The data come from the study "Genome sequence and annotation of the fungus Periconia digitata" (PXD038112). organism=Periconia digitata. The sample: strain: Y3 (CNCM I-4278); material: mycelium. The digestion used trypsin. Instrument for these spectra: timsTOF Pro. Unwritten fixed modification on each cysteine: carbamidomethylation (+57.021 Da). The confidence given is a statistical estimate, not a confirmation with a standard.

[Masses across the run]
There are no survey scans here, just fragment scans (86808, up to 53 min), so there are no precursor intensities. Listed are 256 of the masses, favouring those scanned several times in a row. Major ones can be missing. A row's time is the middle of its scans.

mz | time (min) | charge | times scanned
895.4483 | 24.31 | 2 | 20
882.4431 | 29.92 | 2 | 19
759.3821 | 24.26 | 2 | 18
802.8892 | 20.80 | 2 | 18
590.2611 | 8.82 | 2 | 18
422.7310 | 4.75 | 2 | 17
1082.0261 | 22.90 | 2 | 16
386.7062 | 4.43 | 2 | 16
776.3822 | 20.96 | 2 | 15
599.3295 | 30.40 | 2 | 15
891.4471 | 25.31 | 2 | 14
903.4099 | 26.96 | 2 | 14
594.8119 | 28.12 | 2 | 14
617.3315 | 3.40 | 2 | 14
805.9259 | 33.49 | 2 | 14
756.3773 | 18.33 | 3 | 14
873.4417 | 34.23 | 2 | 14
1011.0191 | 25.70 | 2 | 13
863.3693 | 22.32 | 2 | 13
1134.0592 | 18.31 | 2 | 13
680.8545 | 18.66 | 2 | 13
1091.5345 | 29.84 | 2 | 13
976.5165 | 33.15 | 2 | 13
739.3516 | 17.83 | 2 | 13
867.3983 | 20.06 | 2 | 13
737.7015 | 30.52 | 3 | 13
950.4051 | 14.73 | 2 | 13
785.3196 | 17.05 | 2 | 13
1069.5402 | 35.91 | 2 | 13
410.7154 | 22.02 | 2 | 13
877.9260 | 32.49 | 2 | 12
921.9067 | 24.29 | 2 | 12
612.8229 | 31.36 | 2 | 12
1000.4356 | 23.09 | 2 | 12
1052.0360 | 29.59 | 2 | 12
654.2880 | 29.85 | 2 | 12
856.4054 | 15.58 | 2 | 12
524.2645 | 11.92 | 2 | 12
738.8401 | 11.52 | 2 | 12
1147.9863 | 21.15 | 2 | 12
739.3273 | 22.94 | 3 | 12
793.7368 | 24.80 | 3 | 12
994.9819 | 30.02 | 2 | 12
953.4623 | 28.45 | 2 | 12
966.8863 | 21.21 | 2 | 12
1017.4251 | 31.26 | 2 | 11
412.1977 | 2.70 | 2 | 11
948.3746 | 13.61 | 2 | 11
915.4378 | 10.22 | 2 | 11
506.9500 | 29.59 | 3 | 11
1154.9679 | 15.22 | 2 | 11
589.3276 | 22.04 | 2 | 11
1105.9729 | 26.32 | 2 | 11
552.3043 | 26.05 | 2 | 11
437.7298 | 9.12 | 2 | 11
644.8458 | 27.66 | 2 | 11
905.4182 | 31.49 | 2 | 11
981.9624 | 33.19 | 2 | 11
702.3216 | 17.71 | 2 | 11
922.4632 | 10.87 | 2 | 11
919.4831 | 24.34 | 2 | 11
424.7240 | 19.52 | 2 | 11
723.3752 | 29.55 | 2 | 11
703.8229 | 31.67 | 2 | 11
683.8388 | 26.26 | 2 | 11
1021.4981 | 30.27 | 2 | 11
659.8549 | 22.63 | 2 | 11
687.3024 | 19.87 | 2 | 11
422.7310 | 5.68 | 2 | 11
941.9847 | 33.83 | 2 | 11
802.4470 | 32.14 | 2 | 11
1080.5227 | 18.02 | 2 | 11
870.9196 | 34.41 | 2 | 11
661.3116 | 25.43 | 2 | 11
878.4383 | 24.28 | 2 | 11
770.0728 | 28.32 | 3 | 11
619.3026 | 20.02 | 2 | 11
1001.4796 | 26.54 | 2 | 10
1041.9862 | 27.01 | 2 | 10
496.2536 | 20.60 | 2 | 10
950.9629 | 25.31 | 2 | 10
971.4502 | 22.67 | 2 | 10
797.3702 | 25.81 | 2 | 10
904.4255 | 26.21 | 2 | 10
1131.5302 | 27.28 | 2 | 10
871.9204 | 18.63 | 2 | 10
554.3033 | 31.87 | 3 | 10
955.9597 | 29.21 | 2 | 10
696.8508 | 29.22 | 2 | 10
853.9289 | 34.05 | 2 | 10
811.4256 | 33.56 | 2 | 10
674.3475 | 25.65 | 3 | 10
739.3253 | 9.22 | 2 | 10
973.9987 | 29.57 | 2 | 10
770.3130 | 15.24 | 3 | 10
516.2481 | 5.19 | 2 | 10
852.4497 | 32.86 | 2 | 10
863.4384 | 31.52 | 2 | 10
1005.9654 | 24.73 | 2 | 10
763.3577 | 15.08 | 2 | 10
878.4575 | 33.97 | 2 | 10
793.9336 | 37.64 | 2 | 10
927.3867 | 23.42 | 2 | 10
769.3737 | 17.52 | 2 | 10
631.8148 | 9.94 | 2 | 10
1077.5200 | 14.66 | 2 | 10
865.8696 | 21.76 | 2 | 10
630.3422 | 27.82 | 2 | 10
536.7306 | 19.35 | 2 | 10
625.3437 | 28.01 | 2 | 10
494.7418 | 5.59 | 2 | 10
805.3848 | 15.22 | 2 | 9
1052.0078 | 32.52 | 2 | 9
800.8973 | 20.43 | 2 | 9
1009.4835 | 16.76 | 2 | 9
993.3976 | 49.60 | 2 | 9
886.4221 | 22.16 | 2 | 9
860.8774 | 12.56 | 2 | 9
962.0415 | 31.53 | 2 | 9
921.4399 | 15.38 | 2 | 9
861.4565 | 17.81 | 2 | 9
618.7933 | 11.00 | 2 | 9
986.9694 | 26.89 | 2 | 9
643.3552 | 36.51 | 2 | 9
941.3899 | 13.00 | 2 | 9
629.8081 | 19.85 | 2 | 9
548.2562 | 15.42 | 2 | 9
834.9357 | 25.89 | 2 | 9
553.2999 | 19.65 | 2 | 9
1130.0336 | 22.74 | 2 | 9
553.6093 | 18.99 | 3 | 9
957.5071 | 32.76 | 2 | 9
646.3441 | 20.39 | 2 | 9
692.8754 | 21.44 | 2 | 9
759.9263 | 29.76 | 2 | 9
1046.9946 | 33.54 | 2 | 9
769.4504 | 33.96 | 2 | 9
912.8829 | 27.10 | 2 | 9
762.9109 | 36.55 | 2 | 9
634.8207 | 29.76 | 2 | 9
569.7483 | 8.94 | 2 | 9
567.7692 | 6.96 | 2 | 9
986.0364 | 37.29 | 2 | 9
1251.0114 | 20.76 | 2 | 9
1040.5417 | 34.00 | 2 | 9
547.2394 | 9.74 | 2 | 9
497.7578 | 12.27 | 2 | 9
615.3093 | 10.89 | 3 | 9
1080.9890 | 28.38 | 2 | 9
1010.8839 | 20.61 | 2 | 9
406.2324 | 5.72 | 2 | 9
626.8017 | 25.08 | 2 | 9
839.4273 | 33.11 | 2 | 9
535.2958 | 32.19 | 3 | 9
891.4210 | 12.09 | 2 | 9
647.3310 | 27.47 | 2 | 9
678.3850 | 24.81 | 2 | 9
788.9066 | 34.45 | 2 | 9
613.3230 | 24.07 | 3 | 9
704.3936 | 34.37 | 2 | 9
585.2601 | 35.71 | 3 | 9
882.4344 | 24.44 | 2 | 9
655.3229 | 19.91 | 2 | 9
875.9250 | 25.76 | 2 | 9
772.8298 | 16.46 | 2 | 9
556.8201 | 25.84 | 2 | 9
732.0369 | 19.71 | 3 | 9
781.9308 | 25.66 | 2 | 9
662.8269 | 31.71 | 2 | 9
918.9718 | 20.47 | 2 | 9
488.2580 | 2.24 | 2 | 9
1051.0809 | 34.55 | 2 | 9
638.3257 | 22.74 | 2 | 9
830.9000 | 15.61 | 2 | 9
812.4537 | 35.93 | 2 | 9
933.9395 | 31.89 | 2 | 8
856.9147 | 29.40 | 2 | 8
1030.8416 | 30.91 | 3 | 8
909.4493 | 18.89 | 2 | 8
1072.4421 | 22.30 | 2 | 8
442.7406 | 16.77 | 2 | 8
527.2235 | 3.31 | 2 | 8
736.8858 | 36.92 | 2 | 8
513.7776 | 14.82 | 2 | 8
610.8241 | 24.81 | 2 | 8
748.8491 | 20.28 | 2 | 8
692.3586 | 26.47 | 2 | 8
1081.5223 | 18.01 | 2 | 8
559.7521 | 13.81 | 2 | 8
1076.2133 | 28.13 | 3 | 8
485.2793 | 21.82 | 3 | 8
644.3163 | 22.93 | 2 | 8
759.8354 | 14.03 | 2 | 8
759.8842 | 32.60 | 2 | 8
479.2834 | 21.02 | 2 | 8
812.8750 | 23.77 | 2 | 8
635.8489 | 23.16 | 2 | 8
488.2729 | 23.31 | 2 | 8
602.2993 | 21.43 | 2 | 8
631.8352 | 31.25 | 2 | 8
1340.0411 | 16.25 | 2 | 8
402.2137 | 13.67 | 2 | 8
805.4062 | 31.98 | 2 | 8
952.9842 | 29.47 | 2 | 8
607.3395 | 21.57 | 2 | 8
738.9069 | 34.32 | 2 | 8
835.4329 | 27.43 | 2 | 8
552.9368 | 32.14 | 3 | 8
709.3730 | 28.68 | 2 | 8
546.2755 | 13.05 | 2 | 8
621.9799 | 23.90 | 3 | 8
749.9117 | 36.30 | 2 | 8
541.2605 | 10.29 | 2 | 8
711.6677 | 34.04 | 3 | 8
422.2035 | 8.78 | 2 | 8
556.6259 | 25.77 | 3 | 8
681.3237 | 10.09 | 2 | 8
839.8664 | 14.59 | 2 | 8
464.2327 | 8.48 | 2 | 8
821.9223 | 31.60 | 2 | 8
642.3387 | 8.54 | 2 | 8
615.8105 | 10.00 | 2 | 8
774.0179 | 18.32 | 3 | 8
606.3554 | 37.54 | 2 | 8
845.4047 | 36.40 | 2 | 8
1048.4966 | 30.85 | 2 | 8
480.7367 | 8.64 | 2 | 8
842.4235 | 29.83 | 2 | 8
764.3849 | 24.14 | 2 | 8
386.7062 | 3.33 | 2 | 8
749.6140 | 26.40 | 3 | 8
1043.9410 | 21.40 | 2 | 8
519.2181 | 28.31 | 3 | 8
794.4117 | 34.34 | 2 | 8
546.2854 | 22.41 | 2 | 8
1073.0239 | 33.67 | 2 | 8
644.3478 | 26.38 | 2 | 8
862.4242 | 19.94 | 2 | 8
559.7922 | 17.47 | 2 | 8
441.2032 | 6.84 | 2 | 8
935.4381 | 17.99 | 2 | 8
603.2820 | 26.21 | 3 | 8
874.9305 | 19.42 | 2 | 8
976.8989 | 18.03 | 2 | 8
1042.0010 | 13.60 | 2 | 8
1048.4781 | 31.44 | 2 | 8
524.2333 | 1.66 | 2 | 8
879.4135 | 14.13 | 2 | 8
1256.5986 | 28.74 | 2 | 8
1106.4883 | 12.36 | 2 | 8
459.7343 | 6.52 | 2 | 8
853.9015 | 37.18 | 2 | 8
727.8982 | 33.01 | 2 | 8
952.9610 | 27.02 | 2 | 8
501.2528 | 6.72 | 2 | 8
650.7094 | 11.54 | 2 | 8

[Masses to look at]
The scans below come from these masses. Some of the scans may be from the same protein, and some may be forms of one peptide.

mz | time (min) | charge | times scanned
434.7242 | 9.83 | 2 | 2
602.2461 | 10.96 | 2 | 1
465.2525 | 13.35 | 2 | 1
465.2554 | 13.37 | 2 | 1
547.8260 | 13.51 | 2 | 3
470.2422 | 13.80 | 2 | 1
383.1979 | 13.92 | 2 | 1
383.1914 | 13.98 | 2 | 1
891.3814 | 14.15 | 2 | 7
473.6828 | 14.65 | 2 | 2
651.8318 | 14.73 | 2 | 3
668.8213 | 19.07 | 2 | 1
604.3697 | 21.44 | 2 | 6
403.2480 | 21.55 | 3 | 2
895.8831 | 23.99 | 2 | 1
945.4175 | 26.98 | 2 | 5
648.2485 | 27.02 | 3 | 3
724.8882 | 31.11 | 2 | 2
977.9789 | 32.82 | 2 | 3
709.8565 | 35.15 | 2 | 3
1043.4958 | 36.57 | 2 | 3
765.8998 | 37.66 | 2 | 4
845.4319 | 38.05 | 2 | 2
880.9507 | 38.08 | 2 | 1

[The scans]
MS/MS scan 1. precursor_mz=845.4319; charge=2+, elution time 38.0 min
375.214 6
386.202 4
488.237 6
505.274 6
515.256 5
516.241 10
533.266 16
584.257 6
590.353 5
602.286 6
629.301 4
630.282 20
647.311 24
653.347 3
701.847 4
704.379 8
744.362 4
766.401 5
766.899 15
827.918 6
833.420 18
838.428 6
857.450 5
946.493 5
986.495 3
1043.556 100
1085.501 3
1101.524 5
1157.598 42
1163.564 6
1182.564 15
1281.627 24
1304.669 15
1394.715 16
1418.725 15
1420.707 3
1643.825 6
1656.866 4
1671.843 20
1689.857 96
Assignment: GTLNFNPLEDTLLDK, probability 0.99
Protein: Aconitate hydratase, mitochondrial (PDIGIT_LOCUS11642, A0A9W4UKW9)
Fragment ions:
386.202 → b4
505.274 → a5
515.256 → b5-H2O
516.241 → b5-NH3
533.266 → b5
629.301 → b6-H2O
630.282 → b6-NH3
647.311 → b6
704.379 → y6
744.362 → b7
766.401 → y13^2+
833.420 → y7
857.450 → b8
986.495 → b9
1043.556 → y9
1101.524 → b10
1157.598 → y10
1304.669 → y11
1689.857 → precursor

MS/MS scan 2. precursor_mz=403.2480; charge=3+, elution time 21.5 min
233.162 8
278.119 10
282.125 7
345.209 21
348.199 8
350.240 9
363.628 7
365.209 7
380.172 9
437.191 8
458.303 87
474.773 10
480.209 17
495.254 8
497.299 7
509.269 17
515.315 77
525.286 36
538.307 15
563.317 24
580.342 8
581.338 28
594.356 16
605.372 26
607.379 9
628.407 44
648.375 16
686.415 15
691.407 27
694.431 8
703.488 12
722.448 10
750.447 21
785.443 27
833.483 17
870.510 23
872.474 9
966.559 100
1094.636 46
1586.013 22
Assignment: LKPPSGLGLPTK, probability 0.99
Protein: Aconitate hydratase, mitochondrial (PDIGIT_LOCUS11642, A0A9W4UKW9)
Fragment ions:
345.209 → y3
458.303 → y4
474.773 → y10-H2O^2+
497.299 → y5-H2O
509.269 → int PPSGLG
515.315 → y5
563.317 → b6-NH3
580.342 → b6
628.407 → y6
722.448 → a8
750.447 → b8
966.559 → y10
1094.636 → y11

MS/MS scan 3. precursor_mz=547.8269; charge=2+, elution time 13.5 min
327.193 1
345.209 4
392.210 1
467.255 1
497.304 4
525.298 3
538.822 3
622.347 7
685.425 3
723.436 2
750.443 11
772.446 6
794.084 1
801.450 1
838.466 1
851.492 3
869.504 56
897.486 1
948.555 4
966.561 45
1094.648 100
Relative to scan 2, this peptide measures about 113.08 Da lighter. Shared peaks include scan 2's y3 and y10. Moved by the same mass: that scan's b6 to 467.255 (b5 here).
Assignment: KPPSGLGLPTK, probability 0.99
Protein: Aconitate hydratase, mitochondrial (PDIGIT_LOCUS11642, A0A9W4UKW9)
Fragment ions:
345.209 → y3
467.255 → b5
497.304 → y5-H2O
525.298 → int PSGLGL
538.822 → precursor-H2O^2+
685.425 → y7
750.443 → b8
772.446 → y8
851.492 → y9-H2O
869.504 → y9
948.555 → b10
966.561 → y10
1094.648 → precursor

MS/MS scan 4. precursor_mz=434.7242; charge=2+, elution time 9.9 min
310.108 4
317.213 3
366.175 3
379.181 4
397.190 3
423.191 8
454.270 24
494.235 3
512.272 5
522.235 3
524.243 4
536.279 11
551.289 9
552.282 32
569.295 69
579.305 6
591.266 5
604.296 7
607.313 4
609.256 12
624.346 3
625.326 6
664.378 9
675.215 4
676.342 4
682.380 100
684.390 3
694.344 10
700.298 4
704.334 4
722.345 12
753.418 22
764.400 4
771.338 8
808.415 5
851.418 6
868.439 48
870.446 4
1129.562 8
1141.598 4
Assignment: DALDHGIK, probability 0.99
Protein: Aconitate hydratase, mitochondrial (PDIGIT_LOCUS11642, A0A9W4UKW9)
Fragment ions:
310.108 → int DHG
317.213 → y3
366.175 → int LDH
423.191 → int LDHG
454.270 → y4
551.289 → y5-H2O
552.282 → y5-NH3
569.295 → y5
609.256 → b6
664.378 → y6-H2O
682.380 → y6
694.344 → a7
704.334 → b7-H2O
722.345 → b7
753.418 → y7
868.439 → precursor

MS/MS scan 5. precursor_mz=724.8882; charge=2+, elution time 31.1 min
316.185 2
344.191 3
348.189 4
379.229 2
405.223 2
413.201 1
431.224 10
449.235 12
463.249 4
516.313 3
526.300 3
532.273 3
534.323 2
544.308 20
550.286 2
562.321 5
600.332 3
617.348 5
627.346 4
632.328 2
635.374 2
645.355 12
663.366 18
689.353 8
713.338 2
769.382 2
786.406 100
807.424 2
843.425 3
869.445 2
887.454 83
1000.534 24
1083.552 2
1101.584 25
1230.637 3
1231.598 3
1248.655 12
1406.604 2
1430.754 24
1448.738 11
Assignment: SLFTITPGSEQIR, probability 0.99
Protein: Aconitate hydratase, mitochondrial (PDIGIT_LOCUS11642, A0A9W4UKW9)
Fragment ions:
316.185 → int TIT
348.189 → b3
431.224 → b4-H2O
449.235 → b4
463.249 → int FTIT
534.323 → a5
544.308 → b5-H2O
562.321 → b5
632.328 → y5
635.374 → a6
645.355 → b6-H2O
663.366 → b6
689.353 → y6
769.382 → y7-NH3
786.406 → y7
869.445 → y8-H2O
887.454 → y8
1000.534 → y9
1101.584 → y10
1230.637 → y11-H2O
1248.655 → y11

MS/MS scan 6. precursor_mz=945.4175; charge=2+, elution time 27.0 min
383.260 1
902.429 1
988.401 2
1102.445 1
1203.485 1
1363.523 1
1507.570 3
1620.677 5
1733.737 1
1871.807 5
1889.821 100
Assignment: VGLIGSCTNSSYEDMTR, probability 0.90
Protein: Aconitate hydratase, mitochondrial (PDIGIT_LOCUS11642, A0A9W4UKW9)
Fragment ions:
383.260 → b4
902.429 → b9
988.401 → y8
1102.445 → y9
1203.485 → y10
1363.523 → y11
1507.570 → y13
1620.677 → y14
1733.737 → y15
1889.821 → precursor

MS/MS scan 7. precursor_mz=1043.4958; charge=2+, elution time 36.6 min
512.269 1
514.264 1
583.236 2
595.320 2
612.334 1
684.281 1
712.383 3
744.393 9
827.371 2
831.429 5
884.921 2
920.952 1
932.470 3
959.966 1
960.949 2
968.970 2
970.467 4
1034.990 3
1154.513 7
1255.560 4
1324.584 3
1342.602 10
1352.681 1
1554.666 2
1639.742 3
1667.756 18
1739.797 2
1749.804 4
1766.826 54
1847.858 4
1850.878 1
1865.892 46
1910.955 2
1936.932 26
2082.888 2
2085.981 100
Assignment: NDANPATHSFVTSPDLVVAM, probability 0.90
Protein: Aconitate hydratase, mitochondrial (PDIGIT_LOCUS11642, A0A9W4UKW9)
Fragment ions:
583.236 → b6
684.281 → b7
744.393 → y7
831.429 → y8
884.921 → y17-NH3^2+
932.470 → y9
959.966 → b19-H2O^2+
968.970 → b19^2+
1034.990 → precursor-NH3^2+
1154.513 → b11
1255.560 → b12
1324.584 → b13-H2O
1342.602 → b13
1554.666 → b15
1667.756 → b16
1749.804 → b17-NH3
1766.826 → b17
1847.858 → b18-H2O
1865.892 → b18
1936.932 → b19
2085.981 → precursor

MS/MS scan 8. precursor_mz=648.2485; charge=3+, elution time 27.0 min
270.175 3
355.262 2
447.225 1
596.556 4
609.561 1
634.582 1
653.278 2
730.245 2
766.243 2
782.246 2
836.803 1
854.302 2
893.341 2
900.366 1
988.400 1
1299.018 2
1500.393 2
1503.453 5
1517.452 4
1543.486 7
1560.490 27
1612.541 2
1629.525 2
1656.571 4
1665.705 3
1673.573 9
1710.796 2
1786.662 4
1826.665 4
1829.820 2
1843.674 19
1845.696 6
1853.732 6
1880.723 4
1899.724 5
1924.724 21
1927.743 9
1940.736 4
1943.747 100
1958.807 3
Assignment: VGLIGSCTNSSYEDMTR and an iron(III) ion in place of three protons (+52.911 Da), position not fixed by the fragments, probability 0.40
Protein: Aconitate hydratase, mitochondrial (PDIGIT_LOCUS11642, A0A9W4UKW9), if the peptide is right
Fragment ions:
1503.453 → y12
1543.486 → y13-NH3
1560.490 → y13
1656.571 → y14-NH3
1673.573 → y14
1786.662 → y15
1826.665 → y16-NH3
1843.674 → y16

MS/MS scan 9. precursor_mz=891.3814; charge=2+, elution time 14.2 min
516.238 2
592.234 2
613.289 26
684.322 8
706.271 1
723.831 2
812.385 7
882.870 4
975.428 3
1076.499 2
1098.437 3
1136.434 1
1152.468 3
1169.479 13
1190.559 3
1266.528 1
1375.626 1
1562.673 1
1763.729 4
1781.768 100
Assignment: GYDAGQNTYQAPPEDR, probability 0.99
Protein: Aconitate hydratase, mitochondrial (PDIGIT_LOCUS11642, A0A9W4UKW9)
Fragment ions:
516.238 → y4
592.234 → b6
613.289 → y5
684.322 → y6
706.271 → b7
723.831 → y13^2+
812.385 → y7
882.870 → precursor-NH3^2+
1076.499 → y9
1098.437 → b10
1152.468 → b11-NH3
1169.479 → b11
1266.528 → b12
1375.626 → y12
1781.768 → precursor

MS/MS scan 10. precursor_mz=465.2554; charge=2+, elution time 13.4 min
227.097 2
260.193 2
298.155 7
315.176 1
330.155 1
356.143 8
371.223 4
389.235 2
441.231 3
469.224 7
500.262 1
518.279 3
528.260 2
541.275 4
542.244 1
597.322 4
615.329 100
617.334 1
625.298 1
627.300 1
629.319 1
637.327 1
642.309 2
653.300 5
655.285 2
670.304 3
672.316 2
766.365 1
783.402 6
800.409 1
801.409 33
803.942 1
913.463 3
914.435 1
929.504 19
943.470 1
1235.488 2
Assignment: KWPEELK, probability 0.99
Protein: Aconitate hydratase, mitochondrial (PDIGIT_LOCUS11642, A0A9W4UKW9)
Fragment ions:
260.193 → y2
298.155 → b2-NH3
315.176 → b2
356.143 → int PEE
371.223 → y3-H2O
389.235 → y3
469.224 → int PEEL
500.262 → y4-H2O
518.279 → y4
541.275 → b4
597.322 → y5-H2O
615.329 → y5
653.300 → b5-NH3
670.304 → b5
766.365 → b6-NH3
783.402 → b6
801.409 → y6
929.504 → precursor

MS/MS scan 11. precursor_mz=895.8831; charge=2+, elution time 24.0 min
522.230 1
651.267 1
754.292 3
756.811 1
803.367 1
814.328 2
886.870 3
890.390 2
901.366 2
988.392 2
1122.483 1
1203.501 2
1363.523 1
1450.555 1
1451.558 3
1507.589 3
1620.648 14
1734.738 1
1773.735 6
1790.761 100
Compared with scan 6, the neutral mass is about 99.07 Da lighter. The peaks in common include that scan's y8, y10, y11, y13 and y14. Shifted by that mass: that scan's b9 to 803.367 (b8 here).
Assignment: GLIGSCTNSSYEDMTR, probability 0.99
Protein: Aconitate hydratase, mitochondrial (PDIGIT_LOCUS11642, A0A9W4UKW9)
Fragment ions:
522.230 → y4
651.267 → y5
754.292 → y13^2+
803.367 → b8
814.328 → y6
886.870 → precursor-H2O^2+
890.390 → b9
901.366 → y7
988.392 → y8
1122.483 → b11-H2O
1203.501 → y10
1363.523 → y11
1450.555 → y12
1507.589 → y13
1620.648 → y14
1790.761 → precursor

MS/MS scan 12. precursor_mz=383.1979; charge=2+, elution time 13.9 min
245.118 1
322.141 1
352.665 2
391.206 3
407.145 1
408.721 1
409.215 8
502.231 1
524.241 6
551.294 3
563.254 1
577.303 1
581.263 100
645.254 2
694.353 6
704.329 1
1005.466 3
Assignment: AIGDFSR, probability 0.99
Protein: Aconitate hydratase, mitochondrial (PDIGIT_LOCUS11642, A0A9W4UKW9)
Fragment ions:
391.206 → y3-H2O
409.215 → y3
524.241 → y4
563.254 → y5-H2O
581.263 → y5
694.353 → y6

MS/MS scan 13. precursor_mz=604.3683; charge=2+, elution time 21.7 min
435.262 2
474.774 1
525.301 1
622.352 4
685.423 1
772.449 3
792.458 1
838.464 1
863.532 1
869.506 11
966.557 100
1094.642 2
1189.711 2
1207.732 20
Relative to scan 3, the neutral mass is about 113.08 Da heavier. Recurring here: scan 3's y7, y8, y9 and y10. Moved by the same mass: that scan's b8 to 863.532 (b9 here).
Assignment: LKPPSGLGLPTK, probability 0.99
Protein: Aconitate hydratase, mitochondrial (PDIGIT_LOCUS11642, A0A9W4UKW9)
Fragment ions:
435.262 → y9^2+
474.774 → y10-H2O^2+
525.301 → int PSGLGL
685.423 → y7
772.449 → y8
863.532 → b9
869.506 → y9
966.557 → y10
1094.642 → y11
1207.732 → precursor

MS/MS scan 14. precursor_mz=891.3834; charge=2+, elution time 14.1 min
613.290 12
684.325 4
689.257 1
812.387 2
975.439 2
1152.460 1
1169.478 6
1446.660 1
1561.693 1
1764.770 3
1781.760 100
Same precursor as scan 9 and at about the same time. Recurring here: scan 9's b11, y5, y6 and y7.
Assignment: GYDAGQNTYQAPPEDR, probability 0.90
Protein: Aconitate hydratase, mitochondrial (PDIGIT_LOCUS11642, A0A9W4UKW9)
Fragment ions:
613.290 → y5
684.325 → y6
689.257 → b7-NH3
812.387 → y7
975.439 → y8
1152.460 → b11-NH3
1169.478 → b11
1446.660 → y13
1561.693 → y14
1781.760 → precursor

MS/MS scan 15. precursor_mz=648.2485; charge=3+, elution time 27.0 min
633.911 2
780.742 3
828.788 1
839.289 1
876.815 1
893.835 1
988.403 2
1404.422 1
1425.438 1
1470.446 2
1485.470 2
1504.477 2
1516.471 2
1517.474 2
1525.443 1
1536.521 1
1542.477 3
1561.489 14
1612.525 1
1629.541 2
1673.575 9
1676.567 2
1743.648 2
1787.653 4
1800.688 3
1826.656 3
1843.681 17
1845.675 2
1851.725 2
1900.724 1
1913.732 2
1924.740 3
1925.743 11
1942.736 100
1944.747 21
Assignment: VGLIGSCTNSSYEDMTR with an iron(III) ion in place of three protons (+52.911 Da) (unlocalised), probability 0.40
Protein: Aconitate hydratase, mitochondrial (PDIGIT_LOCUS11642, A0A9W4UKW9), if the peptide is right
Fragment ions:
780.742 → y13^2+
828.788 → y14-NH3^2+
893.835 → y15^2+
1485.470 → y12-H2O
1542.477 → y13-H2O
1673.575 → y14
1826.656 → y16-NH3
1843.681 → y16

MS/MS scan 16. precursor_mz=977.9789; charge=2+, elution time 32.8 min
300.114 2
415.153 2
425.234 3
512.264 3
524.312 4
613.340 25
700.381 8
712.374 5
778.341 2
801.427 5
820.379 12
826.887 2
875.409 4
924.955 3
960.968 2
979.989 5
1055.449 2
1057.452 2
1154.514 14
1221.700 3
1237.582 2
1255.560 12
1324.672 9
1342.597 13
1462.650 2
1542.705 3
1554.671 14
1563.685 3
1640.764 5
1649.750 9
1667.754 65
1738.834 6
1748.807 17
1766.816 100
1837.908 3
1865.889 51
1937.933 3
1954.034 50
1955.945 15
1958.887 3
Compared with scan 7, the neutral mass is about 131.03 Da lighter. The peaks in common include scan 7's b11, b12, b13, b15, b16, b17 and b18. Shifted by that mass: that scan's y8 to 700.381 (y7 here), y9 to 801.427 (y8 here).
Assignment: NDANPATHSFVTSPDLVVA, probability 0.99
Protein: Aconitate hydratase, mitochondrial (PDIGIT_LOCUS11642, A0A9W4UKW9)
Fragment ions:
300.114 → int SPD
415.153 → b4
425.234 → int PDLV
700.381 → y7
801.427 → y8
875.409 → b17-NH3^2+
1055.449 → b10
1154.514 → b11
1255.560 → b12
1342.597 → b13
1554.671 → b15
1649.750 → b16-H2O
1667.754 → b16
1738.834 → a17
1748.807 → b17-H2O
1766.816 → b17
1865.889 → b18

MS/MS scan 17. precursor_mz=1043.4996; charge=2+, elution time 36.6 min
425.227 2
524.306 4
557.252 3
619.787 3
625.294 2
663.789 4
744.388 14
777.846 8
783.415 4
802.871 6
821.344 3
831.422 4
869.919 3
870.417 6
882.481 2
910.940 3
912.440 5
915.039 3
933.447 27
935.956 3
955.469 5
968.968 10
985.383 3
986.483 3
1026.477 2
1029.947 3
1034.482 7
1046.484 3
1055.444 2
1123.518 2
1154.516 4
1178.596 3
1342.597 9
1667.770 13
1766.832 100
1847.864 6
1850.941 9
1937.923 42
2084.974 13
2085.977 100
Same precursor as scan 7 and at about the same time. The peaks in common include scan 7's b11, b13, b16, b17, b19^2+, y7 and y8.
Assignment: NDANPATHSFVTSPDLVVAM, probability 0.99
Protein: Aconitate hydratase, mitochondrial (PDIGIT_LOCUS11642, A0A9W4UKW9)
Fragment ions:
524.306 → int PDLVV
619.787 → b12-NH3^2+
744.388 → y7
777.846 → b15^2+
821.344 → b8
831.422 → y8
933.447 → b18^2+
968.968 → b19^2+
986.483 → y19^2+
1034.482 → precursor-H2O^2+
1055.444 → b10
1154.516 → b11
1178.596 → y11
1342.597 → b13
1667.770 → b16
1766.832 → b17
1847.864 → b18-H2O
2085.977 → precursor

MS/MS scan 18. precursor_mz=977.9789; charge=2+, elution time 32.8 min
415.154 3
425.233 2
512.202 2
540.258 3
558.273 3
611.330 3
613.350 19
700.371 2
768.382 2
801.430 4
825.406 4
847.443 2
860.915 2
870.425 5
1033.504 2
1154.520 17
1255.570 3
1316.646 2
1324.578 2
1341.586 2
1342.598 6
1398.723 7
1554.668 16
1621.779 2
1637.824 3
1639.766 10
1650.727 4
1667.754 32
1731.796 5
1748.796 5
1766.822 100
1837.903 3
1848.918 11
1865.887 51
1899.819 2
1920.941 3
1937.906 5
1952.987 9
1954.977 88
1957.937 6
The same precursor as scan 16 and at about the same time. The peaks in common include scan 16's b11, b12, b13, b15, b16, b17, b18 and y8.
Assignment: NDANPATHSFVTSPDLVVA, probability 0.99
Protein: Aconitate hydratase, mitochondrial (PDIGIT_LOCUS11642, A0A9W4UKW9)
Fragment ions:
415.154 → b4
425.233 → int PDLV
512.202 → b5
613.350 → y6
801.430 → y8
1154.520 → b11
1255.570 → b12
1324.578 → b13-H2O
1342.598 → b13
1554.668 → b15
1637.824 → y16-NH3
1639.766 → a16
1650.727 → b16-NH3
1667.754 → b16
1748.796 → b17-H2O
1766.822 → b17
1837.903 → a18
1865.887 → b18

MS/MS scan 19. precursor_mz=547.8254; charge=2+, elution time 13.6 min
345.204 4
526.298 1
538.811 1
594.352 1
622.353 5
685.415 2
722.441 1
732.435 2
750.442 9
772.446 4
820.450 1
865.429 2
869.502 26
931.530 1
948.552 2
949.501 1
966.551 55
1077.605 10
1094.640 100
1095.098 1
Same precursor as scan 3 and at about the same time. Shared peaks include scan 3's b8, b10, y3, y7, y8, y9 and y10.
Assignment: KPPSGLGLPTK, probability 0.99
Protein: Aconitate hydratase, mitochondrial (PDIGIT_LOCUS11642, A0A9W4UKW9)
Fragment ions:
345.204 → y3
685.415 → y7
732.435 → b8-H2O
750.442 → b8
772.446 → y8
869.502 → y9
948.552 → b10
966.551 → y10
1094.640 → precursor

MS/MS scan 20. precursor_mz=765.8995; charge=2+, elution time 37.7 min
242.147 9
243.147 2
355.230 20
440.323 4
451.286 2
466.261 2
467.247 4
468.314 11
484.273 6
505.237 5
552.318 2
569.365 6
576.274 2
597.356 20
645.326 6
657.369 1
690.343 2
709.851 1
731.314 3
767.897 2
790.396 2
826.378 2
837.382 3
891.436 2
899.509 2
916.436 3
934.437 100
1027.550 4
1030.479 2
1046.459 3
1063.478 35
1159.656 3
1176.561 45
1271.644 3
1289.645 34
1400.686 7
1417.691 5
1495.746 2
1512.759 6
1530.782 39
Assignment: LQILEPFNAWDGK, probability 0.99
Protein: Aconitate hydratase, mitochondrial (PDIGIT_LOCUS11642, A0A9W4UKW9)
Fragment ions:
242.147 → b2
355.230 → b3
440.323 → a4
451.286 → b4-NH3
468.314 → b4
484.273 → int QILE
505.237 → y4
569.365 → a5
576.274 → y5
597.356 → b5
645.326 → y11^2+
731.314 → int PFNAWD
837.382 → y7
934.437 → y8
1046.459 → y9-NH3
1063.478 → y9
1176.561 → y10
1271.644 → y11-H2O
1289.645 → y11
1400.686 → y12-NH3
1417.691 → y12
1530.782 → precursor

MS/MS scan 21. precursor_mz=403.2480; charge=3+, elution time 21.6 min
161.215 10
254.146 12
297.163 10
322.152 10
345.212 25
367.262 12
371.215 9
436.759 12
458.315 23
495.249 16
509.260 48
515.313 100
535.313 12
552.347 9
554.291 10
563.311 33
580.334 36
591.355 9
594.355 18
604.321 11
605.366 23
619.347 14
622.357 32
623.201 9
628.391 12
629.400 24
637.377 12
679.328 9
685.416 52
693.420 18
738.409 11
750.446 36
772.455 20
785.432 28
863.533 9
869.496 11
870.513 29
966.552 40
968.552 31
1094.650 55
Same precursor as scan 2 and at about the same time. The peaks in common include scan 2's b6, b8, y3, y5, y10 and y11.
Assignment: LKPPSGLGLPTK, probability 0.99
Protein: Aconitate hydratase, mitochondrial (PDIGIT_LOCUS11642, A0A9W4UKW9)
Fragment ions:
345.212 → y3
515.313 → y5
552.347 → a6
563.311 → b6-NH3
580.334 → b6
628.391 → y6
685.416 → y7
693.420 → b7
750.446 → b8
772.455 → y8
863.533 → b9
869.496 → y9
966.552 → y10
1094.650 → y11

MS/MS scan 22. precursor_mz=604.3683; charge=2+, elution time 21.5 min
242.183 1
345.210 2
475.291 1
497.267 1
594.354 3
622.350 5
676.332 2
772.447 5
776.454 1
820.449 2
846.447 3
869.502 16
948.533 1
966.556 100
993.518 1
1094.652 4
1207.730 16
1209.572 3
Same precursor as scan 13 and at about the same time. Recurring here: scan 13's y8, y9, y10 and y11.
Assignment: LKPPSGLGLPTK, probability 0.90
Protein: Aconitate hydratase, mitochondrial (PDIGIT_LOCUS11642, A0A9W4UKW9)
Fragment ions:
242.183 → b2
345.210 → y3
772.447 → y8
869.502 → y9
948.533 → y10-H2O
966.556 → y10
1094.652 → y11
1207.730 → precursor

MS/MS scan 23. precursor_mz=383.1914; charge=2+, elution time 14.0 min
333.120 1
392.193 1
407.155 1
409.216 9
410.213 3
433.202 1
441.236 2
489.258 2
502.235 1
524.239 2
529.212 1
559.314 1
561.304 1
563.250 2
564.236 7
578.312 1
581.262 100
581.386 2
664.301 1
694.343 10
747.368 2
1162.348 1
The same precursor as scan 12 and at about the same time. Shared peaks include scan 12's y3, y4, y5 and y6.
Assignment: AIGDFSR, probability 0.99
Protein: Aconitate hydratase, mitochondrial (PDIGIT_LOCUS11642, A0A9W4UKW9)
Fragment ions:
392.193 → y3-NH3
407.155 → int GDFS
409.216 → y3
524.239 → y4
563.250 → y5-H2O
564.236 → y5-NH3
581.262 → y5
694.343 → y6

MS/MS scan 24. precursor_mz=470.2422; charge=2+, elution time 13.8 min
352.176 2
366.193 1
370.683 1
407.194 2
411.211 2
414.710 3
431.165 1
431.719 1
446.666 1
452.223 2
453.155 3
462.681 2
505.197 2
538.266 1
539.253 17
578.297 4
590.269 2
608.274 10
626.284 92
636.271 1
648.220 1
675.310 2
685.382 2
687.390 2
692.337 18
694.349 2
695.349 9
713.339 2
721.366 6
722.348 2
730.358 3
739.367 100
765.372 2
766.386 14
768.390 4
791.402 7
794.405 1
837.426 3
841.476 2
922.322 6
Assignment: SIISSYNR, probability 0.99
Protein: Aconitate hydratase, mitochondrial (PDIGIT_LOCUS11642, A0A9W4UKW9)
Fragment ions:
452.223 → y3
539.253 → y4
608.274 → y5-H2O
626.284 → y5
722.348 → y6-NH3
739.367 → y6
765.372 → b7

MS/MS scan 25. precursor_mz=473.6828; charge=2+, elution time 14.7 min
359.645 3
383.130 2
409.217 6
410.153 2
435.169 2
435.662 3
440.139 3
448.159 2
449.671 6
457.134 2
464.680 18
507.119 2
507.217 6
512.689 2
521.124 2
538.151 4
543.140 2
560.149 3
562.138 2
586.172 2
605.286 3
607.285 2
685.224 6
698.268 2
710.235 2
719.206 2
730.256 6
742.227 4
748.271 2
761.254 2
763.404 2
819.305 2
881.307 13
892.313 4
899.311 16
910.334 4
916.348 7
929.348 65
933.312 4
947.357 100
Assignment: no reliable match

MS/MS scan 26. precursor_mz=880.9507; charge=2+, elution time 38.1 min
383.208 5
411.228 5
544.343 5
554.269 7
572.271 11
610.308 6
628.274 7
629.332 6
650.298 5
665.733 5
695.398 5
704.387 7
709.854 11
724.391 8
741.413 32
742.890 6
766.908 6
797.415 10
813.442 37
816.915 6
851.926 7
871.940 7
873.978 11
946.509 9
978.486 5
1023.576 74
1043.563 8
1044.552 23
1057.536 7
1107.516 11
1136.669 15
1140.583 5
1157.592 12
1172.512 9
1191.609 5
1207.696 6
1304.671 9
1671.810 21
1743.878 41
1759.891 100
Compared with scan 1, this peptide measures about 71.04 Da heavier. The peaks in common include scan 1's y6, y9, y10 and y11. Moved by the same mass: that scan's b9 to 1057.536 (b10 here).
Assignment: AGTLNFNPLEDTLLDK, probability 0.90
Protein: Aconitate hydratase, mitochondrial (PDIGIT_LOCUS11642, A0A9W4UKW9)
Fragment ions:
704.387 → y6
709.854 → y12^2+
816.915 → y14^2+
871.940 → precursor-H2O^2+
946.509 → y8
1043.563 → y9
1057.536 → b10
1140.583 → y10-NH3
1157.592 → y10
1304.671 → y11

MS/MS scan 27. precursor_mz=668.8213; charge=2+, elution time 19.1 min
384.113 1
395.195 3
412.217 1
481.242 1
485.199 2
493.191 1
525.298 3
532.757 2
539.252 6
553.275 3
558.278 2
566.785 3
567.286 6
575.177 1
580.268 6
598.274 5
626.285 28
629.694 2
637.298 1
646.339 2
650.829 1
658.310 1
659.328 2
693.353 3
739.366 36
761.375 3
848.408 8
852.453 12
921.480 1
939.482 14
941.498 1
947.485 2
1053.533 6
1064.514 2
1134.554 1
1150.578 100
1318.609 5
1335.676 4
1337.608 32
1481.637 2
Compared with scan 24, the neutral mass is about 397.16 Da heavier. Shared peaks include that scan's y4, y5 and y6.
Assignment: GEPNSIISSYNR, probability 0.99
Protein: Aconitate hydratase, mitochondrial (PDIGIT_LOCUS11642, A0A9W4UKW9)
Fragment ions:
412.217 → int PNSI
485.199 → b5
525.298 → int PNSII
539.252 → y4
566.785 → y10-H2O^2+
567.286 → y10-NH3^2+
580.268 → b6-H2O
598.274 → b6
626.285 → y5
693.353 → b7-H2O
739.366 → y6
852.453 → y7
921.480 → y8-H2O
939.482 → y8
1053.533 → y9
1150.578 → y10

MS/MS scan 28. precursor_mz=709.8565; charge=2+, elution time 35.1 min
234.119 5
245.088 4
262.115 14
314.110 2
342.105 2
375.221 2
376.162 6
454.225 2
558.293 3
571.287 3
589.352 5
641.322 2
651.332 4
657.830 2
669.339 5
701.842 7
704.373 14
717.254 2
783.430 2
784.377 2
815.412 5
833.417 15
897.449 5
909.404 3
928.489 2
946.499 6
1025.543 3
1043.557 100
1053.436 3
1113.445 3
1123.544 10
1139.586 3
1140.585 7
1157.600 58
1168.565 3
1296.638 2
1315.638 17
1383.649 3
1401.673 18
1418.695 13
Relative to scan 1, this peptide measures about 271.15 Da lighter. Recurring here: that scan's y6, y7, y9 and y10. Moved by the same mass: scan 1's b5 to 262.115 (b2 here), b6 to 376.162 (b3 here).
Assignment: NFNPLEDTLLDK, probability 0.99
Protein: Aconitate hydratase, mitochondrial (PDIGIT_LOCUS11642, A0A9W4UKW9)
Fragment ions:
234.119 → a2
245.088 → b2-NH3
262.115 → b2
375.221 → y3
376.162 → b3
454.225 → int NPLE
589.352 → y5
669.339 → int PLEDTL
704.373 → y6
815.412 → y7-H2O
833.417 → y7
928.489 → y8-H2O
946.499 → y8
1025.543 → y9-H2O
1043.557 → y9
1139.586 → b10-H2O
1140.585 → y10-NH3
1157.600 → y10

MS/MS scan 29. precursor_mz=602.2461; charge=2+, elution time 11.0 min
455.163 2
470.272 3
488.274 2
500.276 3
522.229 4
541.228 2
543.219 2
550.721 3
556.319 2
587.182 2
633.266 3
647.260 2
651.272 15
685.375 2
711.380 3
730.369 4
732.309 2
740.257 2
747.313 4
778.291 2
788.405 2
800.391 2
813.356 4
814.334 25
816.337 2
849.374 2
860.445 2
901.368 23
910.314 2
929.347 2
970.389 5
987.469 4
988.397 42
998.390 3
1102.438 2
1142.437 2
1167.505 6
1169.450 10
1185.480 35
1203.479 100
Against scan 11, the neutral mass is about 587.27 Da lighter. Shared peaks include that scan's y4, y5, y6, y7 and y8.
Assignment: TNSSYEDMTR, probability 0.99
Protein: Aconitate hydratase, mitochondrial (PDIGIT_LOCUS11642, A0A9W4UKW9)
Fragment ions:
522.229 → y4
633.266 → y5-H2O
651.272 → y5
814.334 → y6
901.368 → y7
910.314 → b8-H2O
970.389 → y8-H2O
988.397 → y8
1102.438 → y9
1203.479 → precursor

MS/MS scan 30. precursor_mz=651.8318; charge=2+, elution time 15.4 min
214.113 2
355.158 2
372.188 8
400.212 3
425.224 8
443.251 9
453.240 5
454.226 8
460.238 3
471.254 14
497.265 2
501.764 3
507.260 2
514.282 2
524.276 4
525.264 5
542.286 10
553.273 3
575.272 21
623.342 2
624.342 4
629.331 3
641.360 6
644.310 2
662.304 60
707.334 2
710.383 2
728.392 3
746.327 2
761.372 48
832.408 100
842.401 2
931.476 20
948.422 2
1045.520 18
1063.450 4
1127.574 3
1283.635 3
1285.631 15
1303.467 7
Assignment: ASVNVAVSPTSDR, probability 0.99
Protein: Aconitate hydratase, mitochondrial (PDIGIT_LOCUS11642, A0A9W4UKW9)
Fragment ions:
355.158 → b4-NH3
372.188 → b4
453.240 → b5-H2O
454.226 → b5-NH3
471.254 → b5
524.276 → b6-H2O
525.264 → b6-NH3
542.286 → b6
575.272 → y5
623.342 → b7-H2O
641.360 → b7
662.304 → y6
710.383 → b8-H2O
728.392 → b8
761.372 → y7
832.408 → y8
931.476 → y9
1045.520 → y10
1127.574 → y11-NH3

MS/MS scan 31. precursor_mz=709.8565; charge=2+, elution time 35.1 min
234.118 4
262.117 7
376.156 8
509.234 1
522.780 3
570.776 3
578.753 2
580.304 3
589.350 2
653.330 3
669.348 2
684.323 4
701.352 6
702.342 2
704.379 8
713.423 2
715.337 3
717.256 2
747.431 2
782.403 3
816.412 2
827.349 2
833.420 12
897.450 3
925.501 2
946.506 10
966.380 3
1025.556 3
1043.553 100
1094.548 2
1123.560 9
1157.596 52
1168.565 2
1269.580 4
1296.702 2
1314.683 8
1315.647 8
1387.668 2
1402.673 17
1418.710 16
Same precursor as scan 28 and at about the same time. The peaks in common include scan 28's b2, b3, y5, y6, y7, y8 and y9.
Assignment: NFNPLEDTLLDK, probability 0.99
Protein: Aconitate hydratase, mitochondrial (PDIGIT_LOCUS11642, A0A9W4UKW9)
Fragment ions:
234.118 → a2
262.117 → b2
376.156 → b3
589.350 → y5
701.352 → precursor-NH3^2+
704.379 → y6
715.337 → b6
833.420 → y7
946.506 → y8
1025.556 → y9-H2O
1043.553 → y9
1418.710 → precursor

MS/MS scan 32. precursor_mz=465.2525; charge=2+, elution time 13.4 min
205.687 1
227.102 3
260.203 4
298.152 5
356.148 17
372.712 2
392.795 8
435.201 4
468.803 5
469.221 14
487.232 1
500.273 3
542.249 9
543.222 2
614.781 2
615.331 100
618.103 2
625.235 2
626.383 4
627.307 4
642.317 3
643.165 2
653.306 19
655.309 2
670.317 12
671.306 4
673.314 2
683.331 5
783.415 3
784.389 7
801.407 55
Same precursor as scan 10 and at about the same time. Shared peaks include that scan's b5, b6, y5 and y6.
Assignment: KWPEELK, probability 0.95
Protein: Aconitate hydratase, mitochondrial (PDIGIT_LOCUS11642, A0A9W4UKW9)
Fragment ions:
227.102 → int PE
298.152 → b2-NH3
356.148 → int PEE
500.273 → y4-H2O
615.331 → y5
670.317 → b5
783.415 → b6
784.389 → y6-NH3
801.407 → y6

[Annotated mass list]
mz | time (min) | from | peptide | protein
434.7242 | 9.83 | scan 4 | DALDHGIK | Aconitate hydratase, mitochondrial (A0A9W4UKW9)
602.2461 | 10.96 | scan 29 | TNSSYEDMTR | Aconitate hydratase, mitochondrial (A0A9W4UKW9)
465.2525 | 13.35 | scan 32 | KWPEELK | Aconitate hydratase, mitochondrial (A0A9W4UKW9)
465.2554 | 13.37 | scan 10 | KWPEELK | Aconitate hydratase, mitochondrial (A0A9W4UKW9)
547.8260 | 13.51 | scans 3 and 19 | KPPSGLGLPTK | Aconitate hydratase, mitochondrial (A0A9W4UKW9)
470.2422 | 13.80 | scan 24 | SIISSYNR | Aconitate hydratase, mitochondrial (A0A9W4UKW9)
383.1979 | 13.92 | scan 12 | AIGDFSR | Aconitate hydratase, mitochondrial (A0A9W4UKW9)
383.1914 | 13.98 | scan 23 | AIGDFSR | Aconitate hydratase, mitochondrial (A0A9W4UKW9)
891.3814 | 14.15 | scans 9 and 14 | GYDAGQNTYQAPPEDR | Aconitate hydratase, mitochondrial (A0A9W4UKW9)
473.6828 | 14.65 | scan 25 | unknown | -
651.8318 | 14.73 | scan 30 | ASVNVAVSPTSDR | Aconitate hydratase, mitochondrial (A0A9W4UKW9)
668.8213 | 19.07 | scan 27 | GEPNSIISSYNR | Aconitate hydratase, mitochondrial (A0A9W4UKW9)
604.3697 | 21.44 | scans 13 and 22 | LKPPSGLGLPTK | Aconitate hydratase, mitochondrial (A0A9W4UKW9)
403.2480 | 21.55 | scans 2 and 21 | LKPPSGLGLPTK | Aconitate hydratase, mitochondrial (A0A9W4UKW9)
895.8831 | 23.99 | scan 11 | GLIGSCTNSSYEDMTR | Aconitate hydratase, mitochondrial (A0A9W4UKW9)
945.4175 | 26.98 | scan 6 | VGLIGSCTNSSYEDMTR | Aconitate hydratase, mitochondrial (A0A9W4UKW9)
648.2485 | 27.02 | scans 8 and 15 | VGLIGSCTNSSYEDMTR with an iron(III) ion in place of three protons (+52.911 Da) (unlocalised) (only a guess) | Aconitate hydratase, mitochondrial (A0A9W4UKW9), if the peptide is right
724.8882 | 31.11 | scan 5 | SLFTITPGSEQIR | Aconitate hydratase, mitochondrial (A0A9W4UKW9)
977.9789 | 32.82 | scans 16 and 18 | NDANPATHSFVTSPDLVVA | Aconitate hydratase, mitochondrial (A0A9W4UKW9)
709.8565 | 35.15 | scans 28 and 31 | NFNPLEDTLLDK | Aconitate hydratase, mitochondrial (A0A9W4UKW9)
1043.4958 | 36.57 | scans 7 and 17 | NDANPATHSFVTSPDLVVAM | Aconitate hydratase, mitochondrial (A0A9W4UKW9)
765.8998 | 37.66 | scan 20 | LQILEPFNAWDGK | Aconitate hydratase, mitochondrial (A0A9W4UKW9)
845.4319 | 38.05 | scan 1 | GTLNFNPLEDTLLDK | Aconitate hydratase, mitochondrial (A0A9W4UKW9)
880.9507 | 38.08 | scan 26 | AGTLNFNPLEDTLLDK | Aconitate hydratase, mitochondrial (A0A9W4UKW9)

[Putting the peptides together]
- Scans 1, 2, 3, 4, 5, 6, 7, 9, 10, 11, 12, 13, 14, 16, 17, 18, 19, 20, 21, 22, 23, 24, 26, 27, 28, 29, 30, 31 and 32: 19 peptides of Aconitate hydratase, mitochondrial (PDIGIT_LOCUS11642, A0A9W4UKW9). These scans cover residues 314-320, 372-395, 402-409, 412-424, 463-474, 480-499, 502-517 and 524-577 of its 779 residues. Scans 8 and 15 may belong here too.